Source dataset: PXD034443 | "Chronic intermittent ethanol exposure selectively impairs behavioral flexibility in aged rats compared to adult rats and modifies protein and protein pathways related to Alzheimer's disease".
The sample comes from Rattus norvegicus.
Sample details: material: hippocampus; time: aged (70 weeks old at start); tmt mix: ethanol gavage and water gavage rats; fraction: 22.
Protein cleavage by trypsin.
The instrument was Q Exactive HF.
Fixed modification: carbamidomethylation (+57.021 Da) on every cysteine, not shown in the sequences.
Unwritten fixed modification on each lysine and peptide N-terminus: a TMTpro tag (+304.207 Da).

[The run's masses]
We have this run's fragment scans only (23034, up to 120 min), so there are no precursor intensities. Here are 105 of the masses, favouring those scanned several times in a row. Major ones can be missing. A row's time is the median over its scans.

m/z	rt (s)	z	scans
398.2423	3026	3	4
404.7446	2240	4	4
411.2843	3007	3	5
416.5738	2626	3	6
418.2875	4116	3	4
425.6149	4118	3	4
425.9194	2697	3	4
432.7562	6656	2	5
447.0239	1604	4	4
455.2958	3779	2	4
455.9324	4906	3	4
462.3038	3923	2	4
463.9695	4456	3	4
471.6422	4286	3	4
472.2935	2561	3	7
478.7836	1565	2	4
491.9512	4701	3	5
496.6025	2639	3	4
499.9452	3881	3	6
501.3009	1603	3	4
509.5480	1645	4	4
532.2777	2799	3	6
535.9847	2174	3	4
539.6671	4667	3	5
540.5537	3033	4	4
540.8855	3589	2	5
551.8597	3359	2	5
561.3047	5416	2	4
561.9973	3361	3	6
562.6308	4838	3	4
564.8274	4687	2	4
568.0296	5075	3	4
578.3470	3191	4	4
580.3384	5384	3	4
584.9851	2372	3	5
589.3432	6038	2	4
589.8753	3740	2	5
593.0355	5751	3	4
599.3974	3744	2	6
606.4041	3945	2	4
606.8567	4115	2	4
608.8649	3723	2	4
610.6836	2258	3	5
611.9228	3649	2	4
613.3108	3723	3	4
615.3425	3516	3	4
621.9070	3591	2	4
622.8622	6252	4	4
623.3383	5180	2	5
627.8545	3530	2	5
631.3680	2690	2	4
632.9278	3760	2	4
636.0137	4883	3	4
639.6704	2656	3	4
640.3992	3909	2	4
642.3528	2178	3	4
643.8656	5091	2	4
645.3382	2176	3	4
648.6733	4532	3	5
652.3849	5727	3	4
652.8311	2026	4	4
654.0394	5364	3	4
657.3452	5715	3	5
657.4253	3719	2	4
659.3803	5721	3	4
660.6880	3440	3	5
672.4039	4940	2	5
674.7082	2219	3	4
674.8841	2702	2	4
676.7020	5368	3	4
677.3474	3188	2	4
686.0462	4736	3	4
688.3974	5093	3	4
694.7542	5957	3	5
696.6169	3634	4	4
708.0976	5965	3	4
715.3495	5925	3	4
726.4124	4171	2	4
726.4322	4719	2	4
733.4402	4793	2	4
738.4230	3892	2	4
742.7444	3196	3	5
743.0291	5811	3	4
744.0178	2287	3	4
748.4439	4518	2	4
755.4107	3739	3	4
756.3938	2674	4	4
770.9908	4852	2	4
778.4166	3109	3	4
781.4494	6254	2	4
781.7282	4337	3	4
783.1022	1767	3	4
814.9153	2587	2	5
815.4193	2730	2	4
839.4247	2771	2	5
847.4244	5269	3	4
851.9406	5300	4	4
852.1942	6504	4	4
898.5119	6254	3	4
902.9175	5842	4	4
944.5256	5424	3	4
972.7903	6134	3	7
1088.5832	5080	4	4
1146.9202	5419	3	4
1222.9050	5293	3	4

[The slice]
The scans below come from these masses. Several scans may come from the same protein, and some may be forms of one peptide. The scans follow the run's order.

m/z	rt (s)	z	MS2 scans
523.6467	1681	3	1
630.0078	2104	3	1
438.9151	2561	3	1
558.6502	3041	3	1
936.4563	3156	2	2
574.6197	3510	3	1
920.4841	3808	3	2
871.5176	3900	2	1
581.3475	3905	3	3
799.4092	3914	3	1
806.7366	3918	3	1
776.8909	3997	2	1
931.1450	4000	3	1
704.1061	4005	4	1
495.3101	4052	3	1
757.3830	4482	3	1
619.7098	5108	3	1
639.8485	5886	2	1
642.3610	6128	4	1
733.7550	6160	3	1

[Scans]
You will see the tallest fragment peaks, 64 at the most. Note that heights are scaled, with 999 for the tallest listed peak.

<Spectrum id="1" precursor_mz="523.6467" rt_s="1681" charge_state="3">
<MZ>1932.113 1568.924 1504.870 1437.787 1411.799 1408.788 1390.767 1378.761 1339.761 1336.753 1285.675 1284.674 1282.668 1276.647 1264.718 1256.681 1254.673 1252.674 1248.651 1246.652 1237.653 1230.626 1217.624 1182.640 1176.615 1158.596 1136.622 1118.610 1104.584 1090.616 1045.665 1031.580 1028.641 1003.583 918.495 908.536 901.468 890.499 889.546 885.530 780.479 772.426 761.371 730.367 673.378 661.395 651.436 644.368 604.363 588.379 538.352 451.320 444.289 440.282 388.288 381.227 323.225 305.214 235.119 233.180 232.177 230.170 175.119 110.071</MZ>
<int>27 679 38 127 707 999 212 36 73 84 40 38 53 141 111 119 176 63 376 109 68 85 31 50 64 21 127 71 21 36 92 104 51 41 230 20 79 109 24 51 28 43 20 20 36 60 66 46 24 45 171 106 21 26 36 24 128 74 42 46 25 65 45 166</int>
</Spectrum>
Ranking:
#1 RAEQEISK, secure, 99%
Protein: NADH dehydrogenase [ubiquinone] 1 alpha subcomplex assembly factor 4 (Ndufaf4, Q9NQR8)
Peak assignments: 1568.924 parent, 918.495 b5, 538.352 y2, 890.499 a5, 451.320 y1, 1031.580 b6, 901.468 b5-NH3, 305.214 whole tag, 1118.610 b7, 651.436 y3, 661.395 b3, 644.368 b3-NH3, 772.426 b4-NH3, 1003.583 a6, 1090.616 a7, 780.479 y4, 908.536 y5

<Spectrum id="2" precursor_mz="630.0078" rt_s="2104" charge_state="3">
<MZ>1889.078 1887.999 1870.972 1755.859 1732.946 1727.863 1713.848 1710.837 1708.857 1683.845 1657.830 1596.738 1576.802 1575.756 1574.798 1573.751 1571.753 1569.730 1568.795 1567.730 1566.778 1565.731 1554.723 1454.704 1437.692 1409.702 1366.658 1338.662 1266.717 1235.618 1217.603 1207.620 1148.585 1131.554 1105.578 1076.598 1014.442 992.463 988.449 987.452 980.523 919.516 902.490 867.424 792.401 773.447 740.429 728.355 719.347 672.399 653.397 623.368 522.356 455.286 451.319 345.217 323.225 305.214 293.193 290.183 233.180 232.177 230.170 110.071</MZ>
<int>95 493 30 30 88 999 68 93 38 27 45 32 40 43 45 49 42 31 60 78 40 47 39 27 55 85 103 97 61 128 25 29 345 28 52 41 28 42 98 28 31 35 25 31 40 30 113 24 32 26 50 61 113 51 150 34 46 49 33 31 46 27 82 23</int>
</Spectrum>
Ranking:
#1 LRDTENDSMAK, secure, 99%
Protein: Formin-like 1 (Fmnl1, A0A8I5ZYX6)
Peak assignments: 1887.999 parent, 1148.585 b7, 451.319 y1, 1235.618 b8, 522.356 y2, 740.429 y4, 1366.658 b9, 1338.662 a9, 1409.702 a10, 1437.692 b10, 653.397 y3, 305.214 whole tag, 919.516 b5, 345.217 b3(2+), 719.347 b10(2+), 773.447 b4-NH3, 1207.620 a8, 1131.554 b7-NH3, 672.399 b3-NH3, 902.490 b5-NH3, 1217.603 b8-H2O

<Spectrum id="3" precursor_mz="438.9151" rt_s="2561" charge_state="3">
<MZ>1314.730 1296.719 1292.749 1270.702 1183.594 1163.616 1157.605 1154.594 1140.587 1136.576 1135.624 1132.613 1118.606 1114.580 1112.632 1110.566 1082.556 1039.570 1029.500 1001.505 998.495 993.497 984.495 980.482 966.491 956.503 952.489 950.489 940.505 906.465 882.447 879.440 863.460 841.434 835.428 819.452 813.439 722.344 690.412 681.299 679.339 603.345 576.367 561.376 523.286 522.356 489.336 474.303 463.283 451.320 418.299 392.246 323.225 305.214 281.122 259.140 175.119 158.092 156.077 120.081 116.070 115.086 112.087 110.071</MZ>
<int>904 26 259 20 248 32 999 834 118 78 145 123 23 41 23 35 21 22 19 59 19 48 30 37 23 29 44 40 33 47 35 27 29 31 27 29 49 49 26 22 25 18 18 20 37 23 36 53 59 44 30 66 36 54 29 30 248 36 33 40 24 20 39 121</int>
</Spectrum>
Ranking:
#1 SAINEVVTR with a sodium ion in place of a proton (+21.982 Da); the site is not settled, uncertain, 40%
#2 another sequence or form, uncertain, 60%
Protein: Large ribosomal subunit protein eL31 (Rpl31, P62902), if the peptide is right
Peak assignments: 1314.730 parent, 175.119 y1, 392.246 b1, 463.283 b2, 305.214 whole tag, 474.303 y4, 722.344 y6-NH3, 813.439 a5, 906.465 y8-NH3, 112.087 immonium R-NH3, 158.092 y1-NH3, 940.505 b6, 841.434 b5, 259.140 y2-NH3, 835.428 y7-NH3, 690.412 b4, 1039.570 b7, 576.367 b3

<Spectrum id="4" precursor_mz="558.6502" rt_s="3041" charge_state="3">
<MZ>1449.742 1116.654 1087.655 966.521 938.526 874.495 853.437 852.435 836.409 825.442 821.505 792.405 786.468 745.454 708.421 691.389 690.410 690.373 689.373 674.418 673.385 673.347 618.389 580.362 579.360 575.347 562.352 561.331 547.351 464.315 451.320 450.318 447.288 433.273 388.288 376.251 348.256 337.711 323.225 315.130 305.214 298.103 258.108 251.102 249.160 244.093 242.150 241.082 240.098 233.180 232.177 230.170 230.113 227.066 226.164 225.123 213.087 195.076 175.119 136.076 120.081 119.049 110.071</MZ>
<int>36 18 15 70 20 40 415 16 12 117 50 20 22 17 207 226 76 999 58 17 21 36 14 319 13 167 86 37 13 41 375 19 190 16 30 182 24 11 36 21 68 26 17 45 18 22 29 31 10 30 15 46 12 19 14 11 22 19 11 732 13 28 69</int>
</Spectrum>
Ranking:
#1 AAQDYLQEK, secure, 99%
Protein: HEAT repeat containing 5B (Heatr5b, A0ABK0LGW6)
Peak assignments: 690.373 b4, 136.076 immonium Y, 853.437 b5, 451.320 y1, 580.362 y2, 691.389 y3-NH3, 708.421 y3, 447.288 b2, 376.251 b1, 575.347 b3, 825.442 a5, 562.352 y2-H2O, 690.410 y3-H2O, 966.521 b6, 305.214 whole tag, 821.505 y4, 673.347 b4-NH3, 242.150 internal LQ, 348.256 a1, 244.093 internal QD, 315.130 internal AQD, 938.526 a6, 258.108 internal QE, 226.164 y1(2+), 547.351 a3, 230.113 internal QE-CO, 836.409 b5-NH3, 240.098 internal QE-H2O

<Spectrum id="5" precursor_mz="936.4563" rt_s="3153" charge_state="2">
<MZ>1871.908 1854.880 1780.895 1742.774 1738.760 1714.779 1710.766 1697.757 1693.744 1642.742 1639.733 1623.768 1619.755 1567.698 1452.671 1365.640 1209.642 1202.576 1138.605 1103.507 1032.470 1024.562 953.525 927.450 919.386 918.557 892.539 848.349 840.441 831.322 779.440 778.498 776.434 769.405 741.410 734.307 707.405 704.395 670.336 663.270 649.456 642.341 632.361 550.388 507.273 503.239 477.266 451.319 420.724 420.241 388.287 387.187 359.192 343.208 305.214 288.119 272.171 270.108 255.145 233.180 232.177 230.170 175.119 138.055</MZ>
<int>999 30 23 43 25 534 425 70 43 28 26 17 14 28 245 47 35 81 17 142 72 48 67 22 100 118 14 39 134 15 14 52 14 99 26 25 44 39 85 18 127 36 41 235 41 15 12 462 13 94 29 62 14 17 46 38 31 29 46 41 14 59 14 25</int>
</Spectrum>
Ranking:
#1 DSYVAIANACCAPR, secure, 99%
Protein: Vesicular inhibitory amino acid transporter (Slc32a1, O35458)
Peak assignments: 1871.908 parent, 1452.671 y13, 1103.507 y10, 840.441 b5, 919.386 y8, 769.405 b4, 420.241 b1, 670.336 b3, 1202.576 y11, 1032.470 y9, 953.525 b6, 1024.562 b7, 1365.640 y12, 255.145 y2-NH3, 305.214 whole tag, 507.273 b2, 848.349 y7, 642.341 a3, 1209.642 b9, 272.171 y2, 741.410 a4, 734.307 y6, 927.450 parent-H2O(2+), 663.270 y5, 343.208 y3, 1138.605 b8, 503.239 y4, 831.322 y7-NH3, 175.119 y1

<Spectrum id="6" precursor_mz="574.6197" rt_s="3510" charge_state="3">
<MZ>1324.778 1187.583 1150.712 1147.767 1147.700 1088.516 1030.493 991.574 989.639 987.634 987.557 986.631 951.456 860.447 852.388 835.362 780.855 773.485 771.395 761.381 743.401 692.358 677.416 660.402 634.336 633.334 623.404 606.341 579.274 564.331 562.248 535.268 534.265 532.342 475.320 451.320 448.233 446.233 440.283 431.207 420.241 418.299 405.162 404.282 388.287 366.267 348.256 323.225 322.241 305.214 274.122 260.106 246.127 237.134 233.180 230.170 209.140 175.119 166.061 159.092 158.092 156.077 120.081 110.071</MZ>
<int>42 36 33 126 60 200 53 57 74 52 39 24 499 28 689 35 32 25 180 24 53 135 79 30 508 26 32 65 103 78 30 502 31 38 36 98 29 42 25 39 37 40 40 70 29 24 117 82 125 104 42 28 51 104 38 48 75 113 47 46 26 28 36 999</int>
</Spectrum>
Ranking:
#1 DDVHVCIMCLR, secure, 99%
Protein: Formin-like 1 (Fmnl1, A0A8I5ZYX6)
Peak assignments: 110.071 immonium H, 852.388 y6, 634.336 b3, 535.268 b2, 951.456 y7, 1088.516 y8, 771.395 b4, 692.358 y5, 175.119 y1, 305.214 whole tag, 237.134 internal VH, 579.274 y4, 209.140 internal VH-CO, 606.341 a3, 743.401 a4, 1030.493 b6, 246.127 internal CI-CO, 274.122 internal CI, 405.162 internal CIM, 431.207 y3-NH3, 420.241 b1, 1187.583 y9, 835.362 y6-NH3, 562.248 y4-NH3, 448.233 y3, 260.106 internal VC, 158.092 y1-NH3

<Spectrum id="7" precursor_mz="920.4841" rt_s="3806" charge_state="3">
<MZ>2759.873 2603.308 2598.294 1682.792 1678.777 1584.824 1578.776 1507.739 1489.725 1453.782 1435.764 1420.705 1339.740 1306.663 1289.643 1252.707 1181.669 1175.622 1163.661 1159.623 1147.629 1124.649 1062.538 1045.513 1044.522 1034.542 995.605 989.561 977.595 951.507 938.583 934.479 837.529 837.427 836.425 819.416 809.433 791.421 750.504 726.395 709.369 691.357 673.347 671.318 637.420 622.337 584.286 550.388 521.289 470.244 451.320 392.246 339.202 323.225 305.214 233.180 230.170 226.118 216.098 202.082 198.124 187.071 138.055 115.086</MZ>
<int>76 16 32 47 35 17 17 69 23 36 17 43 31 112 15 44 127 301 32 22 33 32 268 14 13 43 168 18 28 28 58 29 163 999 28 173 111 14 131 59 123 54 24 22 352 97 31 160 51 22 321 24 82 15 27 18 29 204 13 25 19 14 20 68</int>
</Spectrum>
Ranking:
#1 SETSQPQLMNSAGEGTSLSVK, secure, 99%
Protein: NAC alpha domain containing (Nacad, A0ABK0L8A8)
Peak assignments: 837.427 b5, 637.420 y3, 451.320 y1, 1175.622 b8, 1062.538 b7, 226.118 internal QP, 819.416 b5-H2O, 995.605 y7, 837.529 y5, 550.388 y2, 750.504 y4, 1181.669 y9, 709.369 b4, 1306.663 b9, 809.433 a5, 622.337 b3, 339.202 internal PQL, 1507.739 b11, 938.583 y6, 691.357 b4-H2O, 521.289 b2, 1252.707 y10, 1034.542 a7, 1420.705 b10, 1453.782 y12, 1147.629 a8, 1163.661 y9-H2O, 1124.649 y8, 1339.740 y11, 584.286 internal PQLMN, 934.479 b6, 977.595 y7-H2O, 305.214 whole tag, 202.082 internal NS, 392.246 b1, 1489.725 b11-H2O, 671.318 internal PQLMNS, 470.244 internal PQLM, 198.124 internal QP-CO, 1578.776 b12, 1435.764 y12-H2O, 1584.824 y13, 1289.643 b9-NH3, 187.071 internal GE, 1045.513 b7-NH3, 216.098 internal SQ, 1044.522 b7-H2O

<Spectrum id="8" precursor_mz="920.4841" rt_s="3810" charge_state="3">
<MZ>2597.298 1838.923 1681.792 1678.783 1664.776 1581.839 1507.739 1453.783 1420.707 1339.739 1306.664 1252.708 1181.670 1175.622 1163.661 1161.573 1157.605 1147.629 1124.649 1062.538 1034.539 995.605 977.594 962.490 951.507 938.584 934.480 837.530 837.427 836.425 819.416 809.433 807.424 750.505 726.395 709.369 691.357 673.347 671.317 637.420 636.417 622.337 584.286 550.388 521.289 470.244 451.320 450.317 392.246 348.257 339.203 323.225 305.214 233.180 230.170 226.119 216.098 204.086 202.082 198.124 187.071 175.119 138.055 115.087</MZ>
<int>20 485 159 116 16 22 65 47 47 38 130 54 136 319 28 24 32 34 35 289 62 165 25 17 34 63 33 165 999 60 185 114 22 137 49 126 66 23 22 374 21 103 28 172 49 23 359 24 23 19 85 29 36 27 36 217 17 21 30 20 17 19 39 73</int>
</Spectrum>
The same precursor as scan 7 and at about the same time. Shared peaks include that scan's y5, y6, y7, y8, y9, y10, y11 and y12.
Ranking:
#1 SETSQPQLMNSAGEGTSLSVK, secure, 99%
Protein: NAC alpha domain containing (Nacad, A0ABK0L8A8)
Peak assignments: 837.427 b5, 637.420 y3, 451.320 y1, 1175.622 b8, 1062.538 b7, 226.119 internal QP, 819.416 b5-H2O, 550.388 y2, 837.530 y5, 995.605 y7, 750.505 y4, 1181.670 y9, 1306.664 b9, 709.369 b4, 809.433 a5, 622.337 b3, 339.203 internal PQL, 691.357 b4-H2O, 1507.739 b11, 938.584 y6, 1034.539 a7, 1252.708 y10, 521.289 b2, 1420.707 b10, 1453.783 y12, 1339.739 y11, 305.214 whole tag, 1124.649 y8, 1147.629 a8, 934.480 b6, 1157.605 b8-H2O, 202.082 internal NS, 1163.661 y9-H2O, 584.286 internal PQLMN, 977.594 y7-H2O, 470.244 internal PQLM, 392.246 b1, 671.317 internal PQLMNS, 198.124 internal QP-CO, 216.098 internal SQ, 187.071 internal GE

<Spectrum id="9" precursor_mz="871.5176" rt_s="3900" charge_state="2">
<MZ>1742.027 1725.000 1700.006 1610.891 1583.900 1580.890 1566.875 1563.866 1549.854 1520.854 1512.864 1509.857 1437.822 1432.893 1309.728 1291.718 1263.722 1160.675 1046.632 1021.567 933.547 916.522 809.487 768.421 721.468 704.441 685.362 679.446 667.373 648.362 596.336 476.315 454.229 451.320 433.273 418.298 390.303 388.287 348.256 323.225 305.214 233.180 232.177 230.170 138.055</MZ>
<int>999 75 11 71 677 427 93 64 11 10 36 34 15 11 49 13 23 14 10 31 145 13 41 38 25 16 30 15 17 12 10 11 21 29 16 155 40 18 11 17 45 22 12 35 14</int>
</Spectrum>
Ranking:
#1 LFRPDLNMK, secure, 99%
Protein: Branched-chain-amino-acid aminotransferase, cytosolic (Bcat1, P54690)
Peak assignments: 1742.027 parent, 418.298 b1, 933.547 b5, 305.214 whole tag, 809.487 y4, 390.303 a1, 1021.567 y6, 451.320 y1, 721.468 b3, 1263.722 a8, 704.441 b3-NH3, 1160.675 b7, 1291.718 b8, 916.522 b5-NH3, 1046.632 b6

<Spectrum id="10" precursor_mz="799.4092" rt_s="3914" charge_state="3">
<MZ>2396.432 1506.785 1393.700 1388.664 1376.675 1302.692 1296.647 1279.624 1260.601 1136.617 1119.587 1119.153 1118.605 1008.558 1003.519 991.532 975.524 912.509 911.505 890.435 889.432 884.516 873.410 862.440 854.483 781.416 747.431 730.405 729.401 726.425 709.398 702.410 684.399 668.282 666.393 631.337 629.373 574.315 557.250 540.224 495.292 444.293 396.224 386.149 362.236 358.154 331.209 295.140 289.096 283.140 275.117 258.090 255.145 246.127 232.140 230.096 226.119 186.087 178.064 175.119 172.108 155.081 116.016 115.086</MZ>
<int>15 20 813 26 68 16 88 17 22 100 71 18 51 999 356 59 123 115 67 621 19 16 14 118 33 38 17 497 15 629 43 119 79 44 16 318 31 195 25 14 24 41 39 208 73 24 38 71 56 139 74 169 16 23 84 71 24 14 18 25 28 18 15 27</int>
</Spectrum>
Ranking:
#1 GPDGVCIPCQPGQPGQLVGR, secure, 99%
Protein: Arachidonate--CoA ligase (Slc27a4, A6JTS4)
Peak assignments: 1008.558 y10, 1393.700 y13, 726.425 y7, 890.435 b6, 730.405 b5, 1003.519 b7, 631.337 b4, 386.149 internal PCQ, 574.315 b3, 258.090 internal PC, 283.140 internal QPG, 975.524 a7, 702.410 a5, 862.440 a6, 1136.617 y11, 1296.647 y12, 232.140 y2, 362.236 b1, 230.096 internal PC-CO, 1119.587 y11-NH3, 1376.675 y13-NH3, 911.505 y9, 991.532 y10-NH3, 289.096 internal CQ, 668.282 internal PCQPGQ, 709.398 y7-NH3, 444.293 y4, 396.224 internal PGQL, 331.209 y3, 854.483 y8, 629.373 y6, 1388.664 b10, 175.119 y1, 226.119 internal QP, 495.292 internal PGQLV, 1260.601 b9, 1506.785 y14, 155.081 internal PG, 1279.624 y12-NH3, 186.087 internal GQ, 540.224 internal PCQPG

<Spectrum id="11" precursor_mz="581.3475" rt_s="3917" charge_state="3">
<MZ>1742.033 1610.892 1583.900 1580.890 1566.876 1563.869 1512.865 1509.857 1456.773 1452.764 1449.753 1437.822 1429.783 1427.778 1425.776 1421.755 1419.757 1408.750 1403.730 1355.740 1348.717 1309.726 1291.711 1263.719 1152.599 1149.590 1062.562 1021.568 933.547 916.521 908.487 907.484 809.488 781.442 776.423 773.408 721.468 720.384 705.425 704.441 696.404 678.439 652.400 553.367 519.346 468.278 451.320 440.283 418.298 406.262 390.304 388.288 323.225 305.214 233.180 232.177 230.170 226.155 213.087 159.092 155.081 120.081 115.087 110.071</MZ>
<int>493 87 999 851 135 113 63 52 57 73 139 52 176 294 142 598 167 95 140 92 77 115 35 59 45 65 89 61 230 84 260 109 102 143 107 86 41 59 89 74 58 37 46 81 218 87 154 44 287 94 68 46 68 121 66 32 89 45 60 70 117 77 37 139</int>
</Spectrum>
The same neutral mass as scan 9, at another charge and at about the same time. The peaks in common include scan 9's b1, b3, b5, b8, y1, y4 and y6.
Ranking:
#1 LFRPDLNMK, secure, 99%
Protein: Branched-chain-amino-acid aminotransferase, cytosolic (Bcat1, P54690)
Peak assignments: 1742.033 parent, 418.298 b1, 933.547 b5, 451.320 y1, 305.214 whole tag, 907.484 y5-NH3, 809.488 y4, 916.521 b5-NH3, 120.081 immonium F, 704.441 b3-NH3, 390.304 a1, 1021.568 y6, 1263.719 a8, 696.404 y3, 721.468 b3, 1291.711 b8

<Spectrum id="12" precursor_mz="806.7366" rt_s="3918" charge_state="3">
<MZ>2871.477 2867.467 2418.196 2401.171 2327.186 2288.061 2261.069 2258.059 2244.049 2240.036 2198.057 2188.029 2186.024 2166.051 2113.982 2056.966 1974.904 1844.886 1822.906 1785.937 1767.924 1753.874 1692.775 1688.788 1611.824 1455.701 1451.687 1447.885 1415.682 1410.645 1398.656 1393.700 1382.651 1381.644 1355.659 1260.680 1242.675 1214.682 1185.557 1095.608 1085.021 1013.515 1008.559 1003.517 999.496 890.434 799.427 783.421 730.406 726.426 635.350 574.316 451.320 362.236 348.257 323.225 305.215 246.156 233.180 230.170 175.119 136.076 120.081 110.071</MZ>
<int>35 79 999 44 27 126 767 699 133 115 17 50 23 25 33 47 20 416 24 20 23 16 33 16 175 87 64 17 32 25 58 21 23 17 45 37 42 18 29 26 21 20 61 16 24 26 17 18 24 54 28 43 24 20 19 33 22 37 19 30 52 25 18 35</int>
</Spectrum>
Ranking: not identified

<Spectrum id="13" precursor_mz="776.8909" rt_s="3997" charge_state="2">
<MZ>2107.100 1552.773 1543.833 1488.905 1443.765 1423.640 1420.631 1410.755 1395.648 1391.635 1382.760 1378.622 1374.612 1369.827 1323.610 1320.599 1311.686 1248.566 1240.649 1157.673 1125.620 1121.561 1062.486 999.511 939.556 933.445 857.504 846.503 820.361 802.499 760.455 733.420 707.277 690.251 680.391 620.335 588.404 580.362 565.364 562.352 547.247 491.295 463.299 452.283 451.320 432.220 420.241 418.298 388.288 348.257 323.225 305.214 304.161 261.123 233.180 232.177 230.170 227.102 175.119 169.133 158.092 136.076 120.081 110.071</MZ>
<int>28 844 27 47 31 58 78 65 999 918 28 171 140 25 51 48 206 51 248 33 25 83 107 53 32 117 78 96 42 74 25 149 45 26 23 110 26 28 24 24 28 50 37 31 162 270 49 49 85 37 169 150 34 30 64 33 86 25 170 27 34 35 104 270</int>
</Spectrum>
Ranking:
#1 WELICDQER, secure, 99%
Protein: Formin-like 1 (Fmnl1, A0A8I5ZYX6)
Peak assignments: 1552.773 parent, 432.220 y3, 175.119 y1, 305.214 whole tag, 733.420 b3, 933.445 y7, 620.335 b2, 1062.486 y8, 846.503 b4, 1121.561 b6, 491.295 b1, 707.277 y5, 820.361 y6, 463.299 a1, 158.092 y1-NH3, 304.161 y2, 547.247 y4, 690.251 y5-NH3

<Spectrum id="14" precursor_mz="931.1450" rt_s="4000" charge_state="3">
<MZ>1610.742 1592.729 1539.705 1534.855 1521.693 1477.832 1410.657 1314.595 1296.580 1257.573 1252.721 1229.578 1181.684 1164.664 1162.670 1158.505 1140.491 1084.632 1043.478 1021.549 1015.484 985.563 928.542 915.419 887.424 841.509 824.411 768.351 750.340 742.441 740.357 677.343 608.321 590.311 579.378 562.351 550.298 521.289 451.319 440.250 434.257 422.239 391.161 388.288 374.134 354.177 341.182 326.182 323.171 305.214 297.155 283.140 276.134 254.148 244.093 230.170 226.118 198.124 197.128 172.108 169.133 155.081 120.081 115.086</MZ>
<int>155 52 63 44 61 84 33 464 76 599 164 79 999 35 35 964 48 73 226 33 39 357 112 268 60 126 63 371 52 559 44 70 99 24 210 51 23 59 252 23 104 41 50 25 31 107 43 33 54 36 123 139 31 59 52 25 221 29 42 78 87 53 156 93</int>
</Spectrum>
Ranking:
#1 ESSCFQDVGPQAPVGSVYQK, secure, 99%
Protein: Drebrin-like protein (Dbnl, Q9JHL4)
Peak assignments: 1181.684 y8, 1158.505 b7, 1257.573 b8, 742.441 y3, 1314.595 b9, 768.351 b4, 985.563 y6, 915.419 b5, 451.319 y1, 1043.478 b6, 226.118 internal PQ, 579.378 y2, 1252.721 y9, 120.081 immonium F, 1610.742 b12, 283.140 internal GPQ, 841.509 y4, 297.155 internal PQA, 928.542 y5, 354.177 internal GPQA, 434.257 b1, 608.321 b3, 169.133 internal PV-CO, 1477.832 y11, 1229.578 a8, 1296.580 b9-H2O, 1084.632 y7, 1539.705 b11, 1521.693 b11-H2O, 887.424 a5, 521.289 b2, 254.148 internal VGP, 155.081 internal GP, 244.093 internal QD, 750.340 b4-H2O, 1592.729 b12-H2O, 562.351 y2-NH3, 391.161 internal FQD, 1140.491 b7-H2O, 740.357 a4, 1534.855 y12, 341.182 internal PVGS, 197.128 internal PV, 1015.484 a6, 305.214 whole tag, 1164.664 y8-NH3, 276.134 internal FQ, 198.124 internal PQ-CO, 590.311 b3-H2O, 440.250 internal PVGSV, 550.298 internal PQAPVG

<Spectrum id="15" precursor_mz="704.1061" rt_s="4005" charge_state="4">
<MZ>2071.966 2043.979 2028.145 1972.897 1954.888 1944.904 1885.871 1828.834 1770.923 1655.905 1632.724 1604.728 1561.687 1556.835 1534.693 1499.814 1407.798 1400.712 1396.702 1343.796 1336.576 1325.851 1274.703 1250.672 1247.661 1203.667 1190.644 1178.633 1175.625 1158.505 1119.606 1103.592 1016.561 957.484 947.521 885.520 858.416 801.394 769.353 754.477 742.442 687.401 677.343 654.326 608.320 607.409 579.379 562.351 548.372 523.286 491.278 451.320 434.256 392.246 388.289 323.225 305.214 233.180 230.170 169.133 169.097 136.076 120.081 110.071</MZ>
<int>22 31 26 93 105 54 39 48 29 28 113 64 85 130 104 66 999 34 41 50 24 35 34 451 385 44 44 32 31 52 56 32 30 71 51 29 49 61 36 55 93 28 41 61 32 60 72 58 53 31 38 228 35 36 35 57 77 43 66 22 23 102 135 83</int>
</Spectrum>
Ranking: no confident match

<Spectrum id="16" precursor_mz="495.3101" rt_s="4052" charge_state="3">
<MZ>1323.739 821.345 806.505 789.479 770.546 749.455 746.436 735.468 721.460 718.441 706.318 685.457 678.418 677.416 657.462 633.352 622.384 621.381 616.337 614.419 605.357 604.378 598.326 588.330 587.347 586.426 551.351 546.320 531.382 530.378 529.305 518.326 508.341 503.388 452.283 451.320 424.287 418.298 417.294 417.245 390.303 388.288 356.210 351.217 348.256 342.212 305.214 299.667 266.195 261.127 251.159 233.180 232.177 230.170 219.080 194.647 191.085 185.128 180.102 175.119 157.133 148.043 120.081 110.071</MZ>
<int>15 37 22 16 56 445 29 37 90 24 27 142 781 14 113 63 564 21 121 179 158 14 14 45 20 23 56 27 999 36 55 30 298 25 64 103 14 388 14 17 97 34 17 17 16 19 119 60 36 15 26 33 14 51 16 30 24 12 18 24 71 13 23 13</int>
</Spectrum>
Ranking:
#1 ILM[Oxidation]AINGK, secure, 99%
Protein: Membrane-associated progesterone receptor component 1 (Pgrmc1, P70580)
Peak assignments: 531.382 b2, 678.418 b3, 622.384 y3, 749.455 b4, 418.298 b1, 508.341 y2, 614.419 b3-CH4SO, 605.357 y3-NH3, 685.457 b4-CH4SO, 305.214 whole tag, 451.320 y1, 390.303 a1, 721.460 a4, 157.133 internal AI-CO, 735.468 y4, 503.388 a2, 718.441 y4-NH3, 191.085 internal M[Oxidation]A-CO, 806.505 y5, 219.080 internal M[Oxidation]A, 789.479 y5-NH3, 261.127 internal LM[Oxidation], 604.378 y3-H2O, 185.128 internal AI

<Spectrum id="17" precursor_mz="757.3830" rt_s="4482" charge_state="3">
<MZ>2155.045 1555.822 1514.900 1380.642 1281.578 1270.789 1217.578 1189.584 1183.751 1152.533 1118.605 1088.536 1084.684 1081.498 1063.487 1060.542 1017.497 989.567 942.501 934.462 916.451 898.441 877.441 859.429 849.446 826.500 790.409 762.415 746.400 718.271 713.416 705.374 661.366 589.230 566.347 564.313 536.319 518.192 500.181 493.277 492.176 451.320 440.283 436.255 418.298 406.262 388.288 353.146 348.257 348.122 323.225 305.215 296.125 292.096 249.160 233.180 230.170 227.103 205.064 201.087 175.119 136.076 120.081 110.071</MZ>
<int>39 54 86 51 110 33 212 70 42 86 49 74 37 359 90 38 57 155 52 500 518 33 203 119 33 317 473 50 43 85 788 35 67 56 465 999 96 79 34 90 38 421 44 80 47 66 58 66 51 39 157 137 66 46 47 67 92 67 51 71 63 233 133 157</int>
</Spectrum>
Ranking:
#1 MGAPESGM[Oxidation]AEYLFDK, secure, 99%
Protein: Ferritin heavy chain (Fth1, P19132)
Peak assignments: 564.313 b3, 713.416 y3, 916.451 b7-H2O, 934.462 b7, 790.409 b5, 566.347 y2, 451.320 y1, 1081.498 b8, 826.500 y4, 136.076 immonium Y, 1217.578 b10-CH4SO, 877.441 b6, 989.567 y5, 305.215 whole tag, 120.081 immonium F, 859.429 b6-H2O, 1281.578 b10, 536.319 a3, 1063.487 b8-H2O, 493.277 b2, 1152.533 b9, 436.255 b1, 518.192 internal PESGM[Oxidation], 1088.536 b9-CH4SO, 201.087 internal AE, 227.103 internal PE, 661.366 b4, 1017.497 b8-CH4SO, 589.230 internal PESGM[Oxidation]A, 1380.642 b11-CH4SO, 205.064 internal GM[Oxidation], 762.415 a5, 1118.605 y6, 292.096 internal SGM[Oxidation], 348.122 internal M[Oxidation]AE, 849.446 a6

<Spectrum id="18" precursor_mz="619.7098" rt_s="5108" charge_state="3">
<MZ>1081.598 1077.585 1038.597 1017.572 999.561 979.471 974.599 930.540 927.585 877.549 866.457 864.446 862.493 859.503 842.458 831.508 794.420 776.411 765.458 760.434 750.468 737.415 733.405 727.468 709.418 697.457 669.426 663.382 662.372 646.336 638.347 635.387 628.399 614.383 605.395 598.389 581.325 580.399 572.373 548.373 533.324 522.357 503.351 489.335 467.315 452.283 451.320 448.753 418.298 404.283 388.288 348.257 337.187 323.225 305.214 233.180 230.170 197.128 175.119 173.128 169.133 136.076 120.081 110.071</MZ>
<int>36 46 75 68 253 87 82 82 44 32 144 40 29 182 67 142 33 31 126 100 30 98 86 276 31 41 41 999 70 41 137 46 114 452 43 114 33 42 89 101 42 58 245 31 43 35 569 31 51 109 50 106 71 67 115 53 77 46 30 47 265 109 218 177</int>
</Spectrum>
Ranking:
#1 VVCPVASILYK, secure, 99%
Protein: Branched-chain-amino-acid aminotransferase, cytosolic (Bcat1, P54690)
Peak assignments: 663.382 b3, 451.320 y1, 614.383 y2, 727.468 y3, 169.133 internal PV-CO, 999.561 b7-H2O, 503.351 b2, 859.503 b5, 831.508 a5, 305.214 whole tag, 404.283 b1, 136.076 immonium Y, 760.434 b4, 930.540 b6, 1017.572 b7, 635.387 a3, 197.128 internal PV, 927.585 y5

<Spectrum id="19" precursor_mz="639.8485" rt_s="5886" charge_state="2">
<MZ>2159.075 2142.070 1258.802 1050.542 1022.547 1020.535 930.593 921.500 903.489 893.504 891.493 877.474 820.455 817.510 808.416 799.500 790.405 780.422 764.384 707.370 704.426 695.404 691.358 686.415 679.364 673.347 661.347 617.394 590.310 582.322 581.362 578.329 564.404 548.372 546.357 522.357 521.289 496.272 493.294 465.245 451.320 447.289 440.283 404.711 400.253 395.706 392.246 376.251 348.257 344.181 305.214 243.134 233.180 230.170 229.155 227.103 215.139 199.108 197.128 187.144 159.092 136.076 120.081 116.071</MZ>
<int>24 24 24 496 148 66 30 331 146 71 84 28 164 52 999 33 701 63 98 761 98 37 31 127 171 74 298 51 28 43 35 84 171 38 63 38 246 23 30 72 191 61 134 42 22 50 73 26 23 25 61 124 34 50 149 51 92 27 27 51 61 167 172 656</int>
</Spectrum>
Ranking:
#1 SEWTLELP, secure, 99%
Protein: Branched-chain-amino-acid aminotransferase, cytosolic (Bcat1, P54690)
Peak assignments: 808.416 b4, 707.370 b3, 790.405 b4-H2O, 116.071 y1, 1050.542 b6, 921.500 b5, 521.289 b2, 229.155 y2, 1022.547 a6, 903.489 b5-H2O, 243.134 internal LE, 215.139 internal TL, 392.246 b1, 893.504 a5, 780.422 a4, 159.092 immonium W, 305.214 whole tag, 187.144 internal TL-CO, 493.294 a2, 197.128 internal TL-H2O, 344.181 internal TLE

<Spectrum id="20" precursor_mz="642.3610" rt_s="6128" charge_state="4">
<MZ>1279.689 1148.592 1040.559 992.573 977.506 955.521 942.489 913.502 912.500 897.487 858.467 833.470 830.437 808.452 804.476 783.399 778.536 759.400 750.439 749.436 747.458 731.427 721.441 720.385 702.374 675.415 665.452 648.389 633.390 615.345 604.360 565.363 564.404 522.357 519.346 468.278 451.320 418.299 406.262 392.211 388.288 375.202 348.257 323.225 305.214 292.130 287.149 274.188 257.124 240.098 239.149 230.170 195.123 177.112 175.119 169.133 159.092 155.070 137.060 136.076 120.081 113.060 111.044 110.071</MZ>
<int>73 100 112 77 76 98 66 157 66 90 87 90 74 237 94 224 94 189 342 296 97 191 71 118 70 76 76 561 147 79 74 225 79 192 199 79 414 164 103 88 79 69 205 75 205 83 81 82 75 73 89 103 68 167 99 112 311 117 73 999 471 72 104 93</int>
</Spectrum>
Ranking:
#1 ITEVGTM[Oxidation]NLFLYWINK, secure, 99%
Protein: Branched-chain-amino-acid aminotransferase, cytosolic (Bcat1, P54690)
Peak assignments: 136.076 immonium Y, 648.389 b3, 120.081 immonium F, 451.320 y1, 159.092 immonium W, 565.363 y2, 305.214 whole tag, 519.346 b2, 418.299 b1, 1148.592 b8-H2O, 747.458 b4, 804.476 b5, 1279.689 b9, 375.202 internal NLF

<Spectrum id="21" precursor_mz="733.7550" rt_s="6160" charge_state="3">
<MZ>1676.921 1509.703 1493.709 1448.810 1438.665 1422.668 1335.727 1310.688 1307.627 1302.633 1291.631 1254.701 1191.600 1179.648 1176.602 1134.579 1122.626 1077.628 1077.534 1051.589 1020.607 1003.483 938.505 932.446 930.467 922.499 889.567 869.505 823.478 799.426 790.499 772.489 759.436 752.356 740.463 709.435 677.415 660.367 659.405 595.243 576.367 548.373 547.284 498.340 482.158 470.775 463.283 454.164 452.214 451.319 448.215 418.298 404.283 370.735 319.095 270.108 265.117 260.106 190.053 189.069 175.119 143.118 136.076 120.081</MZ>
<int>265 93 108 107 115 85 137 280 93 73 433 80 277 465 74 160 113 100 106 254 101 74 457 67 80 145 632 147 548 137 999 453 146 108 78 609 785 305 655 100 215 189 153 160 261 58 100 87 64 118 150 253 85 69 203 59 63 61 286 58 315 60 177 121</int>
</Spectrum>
Ranking:
#1 SALTLVMGALDNPNPILR, secure, 99%
Protein: HEAT repeat containing 5B (Heatr5b, A0ABK0LGW6)
Peak assignments: 790.499 b5, 677.415 b4, 659.405 b4-H2O, 889.567 b6, 709.435 y6, 823.478 y7, 1179.648 y11, 938.505 y8, 772.489 b5-H2O, 175.119 y1, 1310.688 y12, 1051.589 y9, 576.367 b3, 548.373 a3, 498.340 y4, 1122.626 y10, 1020.607 b7, 463.283 b2, 1077.628 b8, 260.106 internal MGA, 189.069 internal MG

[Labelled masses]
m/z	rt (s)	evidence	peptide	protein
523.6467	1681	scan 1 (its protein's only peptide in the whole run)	RAEQEISK	Ndufaf4 (rests on one peptide)
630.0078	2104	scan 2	LRDTENDSMAK	Fmnl1
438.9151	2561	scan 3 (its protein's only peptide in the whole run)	SAINEVVTR plus a sodium ion in place of a proton (+21.982 Da), site not determined (only a guess)	Rpl31, if the peptide is right (rests on one peptide)
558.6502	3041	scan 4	AAQDYLQEK	Heatr5b
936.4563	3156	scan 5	DSYVAIANACCAPR	Slc32a1
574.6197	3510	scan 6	DDVHVCIMCLR	Fmnl1
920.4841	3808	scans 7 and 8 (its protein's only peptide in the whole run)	SETSQPQLMNSAGEGTSLSVK	Nacad (rests on one peptide)
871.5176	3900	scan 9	LFRPDLNMK	Bcat1
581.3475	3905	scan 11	LFRPDLNMK	Bcat1
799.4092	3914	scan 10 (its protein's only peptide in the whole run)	GPDGVCIPCQPGQPGQLVGR	Slc27a4 (rests on one peptide)
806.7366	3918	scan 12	unknown	-
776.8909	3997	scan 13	WELICDQER	Fmnl1
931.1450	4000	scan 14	ESSCFQDVGPQAPVGSVYQK	Dbnl
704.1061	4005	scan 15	unknown	-
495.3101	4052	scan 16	ILM[Oxidation]AINGK	Pgrmc1
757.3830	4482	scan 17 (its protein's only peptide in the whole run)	MGAPESGM[Oxidation]AEYLFDK	Fth1 (rests on one peptide)
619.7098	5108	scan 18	VVCPVASILYK	Bcat1
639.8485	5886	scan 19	SEWTLELP	Bcat1
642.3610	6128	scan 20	ITEVGTM[Oxidation]NLFLYWINK	Bcat1
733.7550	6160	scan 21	SALTLVMGALDNPNPILR	Heatr5b

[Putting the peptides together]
- Scans 2, 6 and 13: 3 peptides of Formin-like 1 (Fmnl1, A0A8I5ZYX6). These scans cover residues 65-73, 230-240 and 420-430 of its 1097 residues.
- Scans 4 and 21: 2 peptides of HEAT repeat containing 5B (Heatr5b, A0ABK0LGW6). These scans cover residues 860-877 and 1679-1687 of its 2078 residues.
- Scans 9, 11, 18, 19 and 20: 4 peptides of Branched-chain-amino-acid aminotransferase, cytosolic (Bcat1, P54690). These scans cover residues 135-143, 280-295, 361-371 and 404-411 of its 411 residues.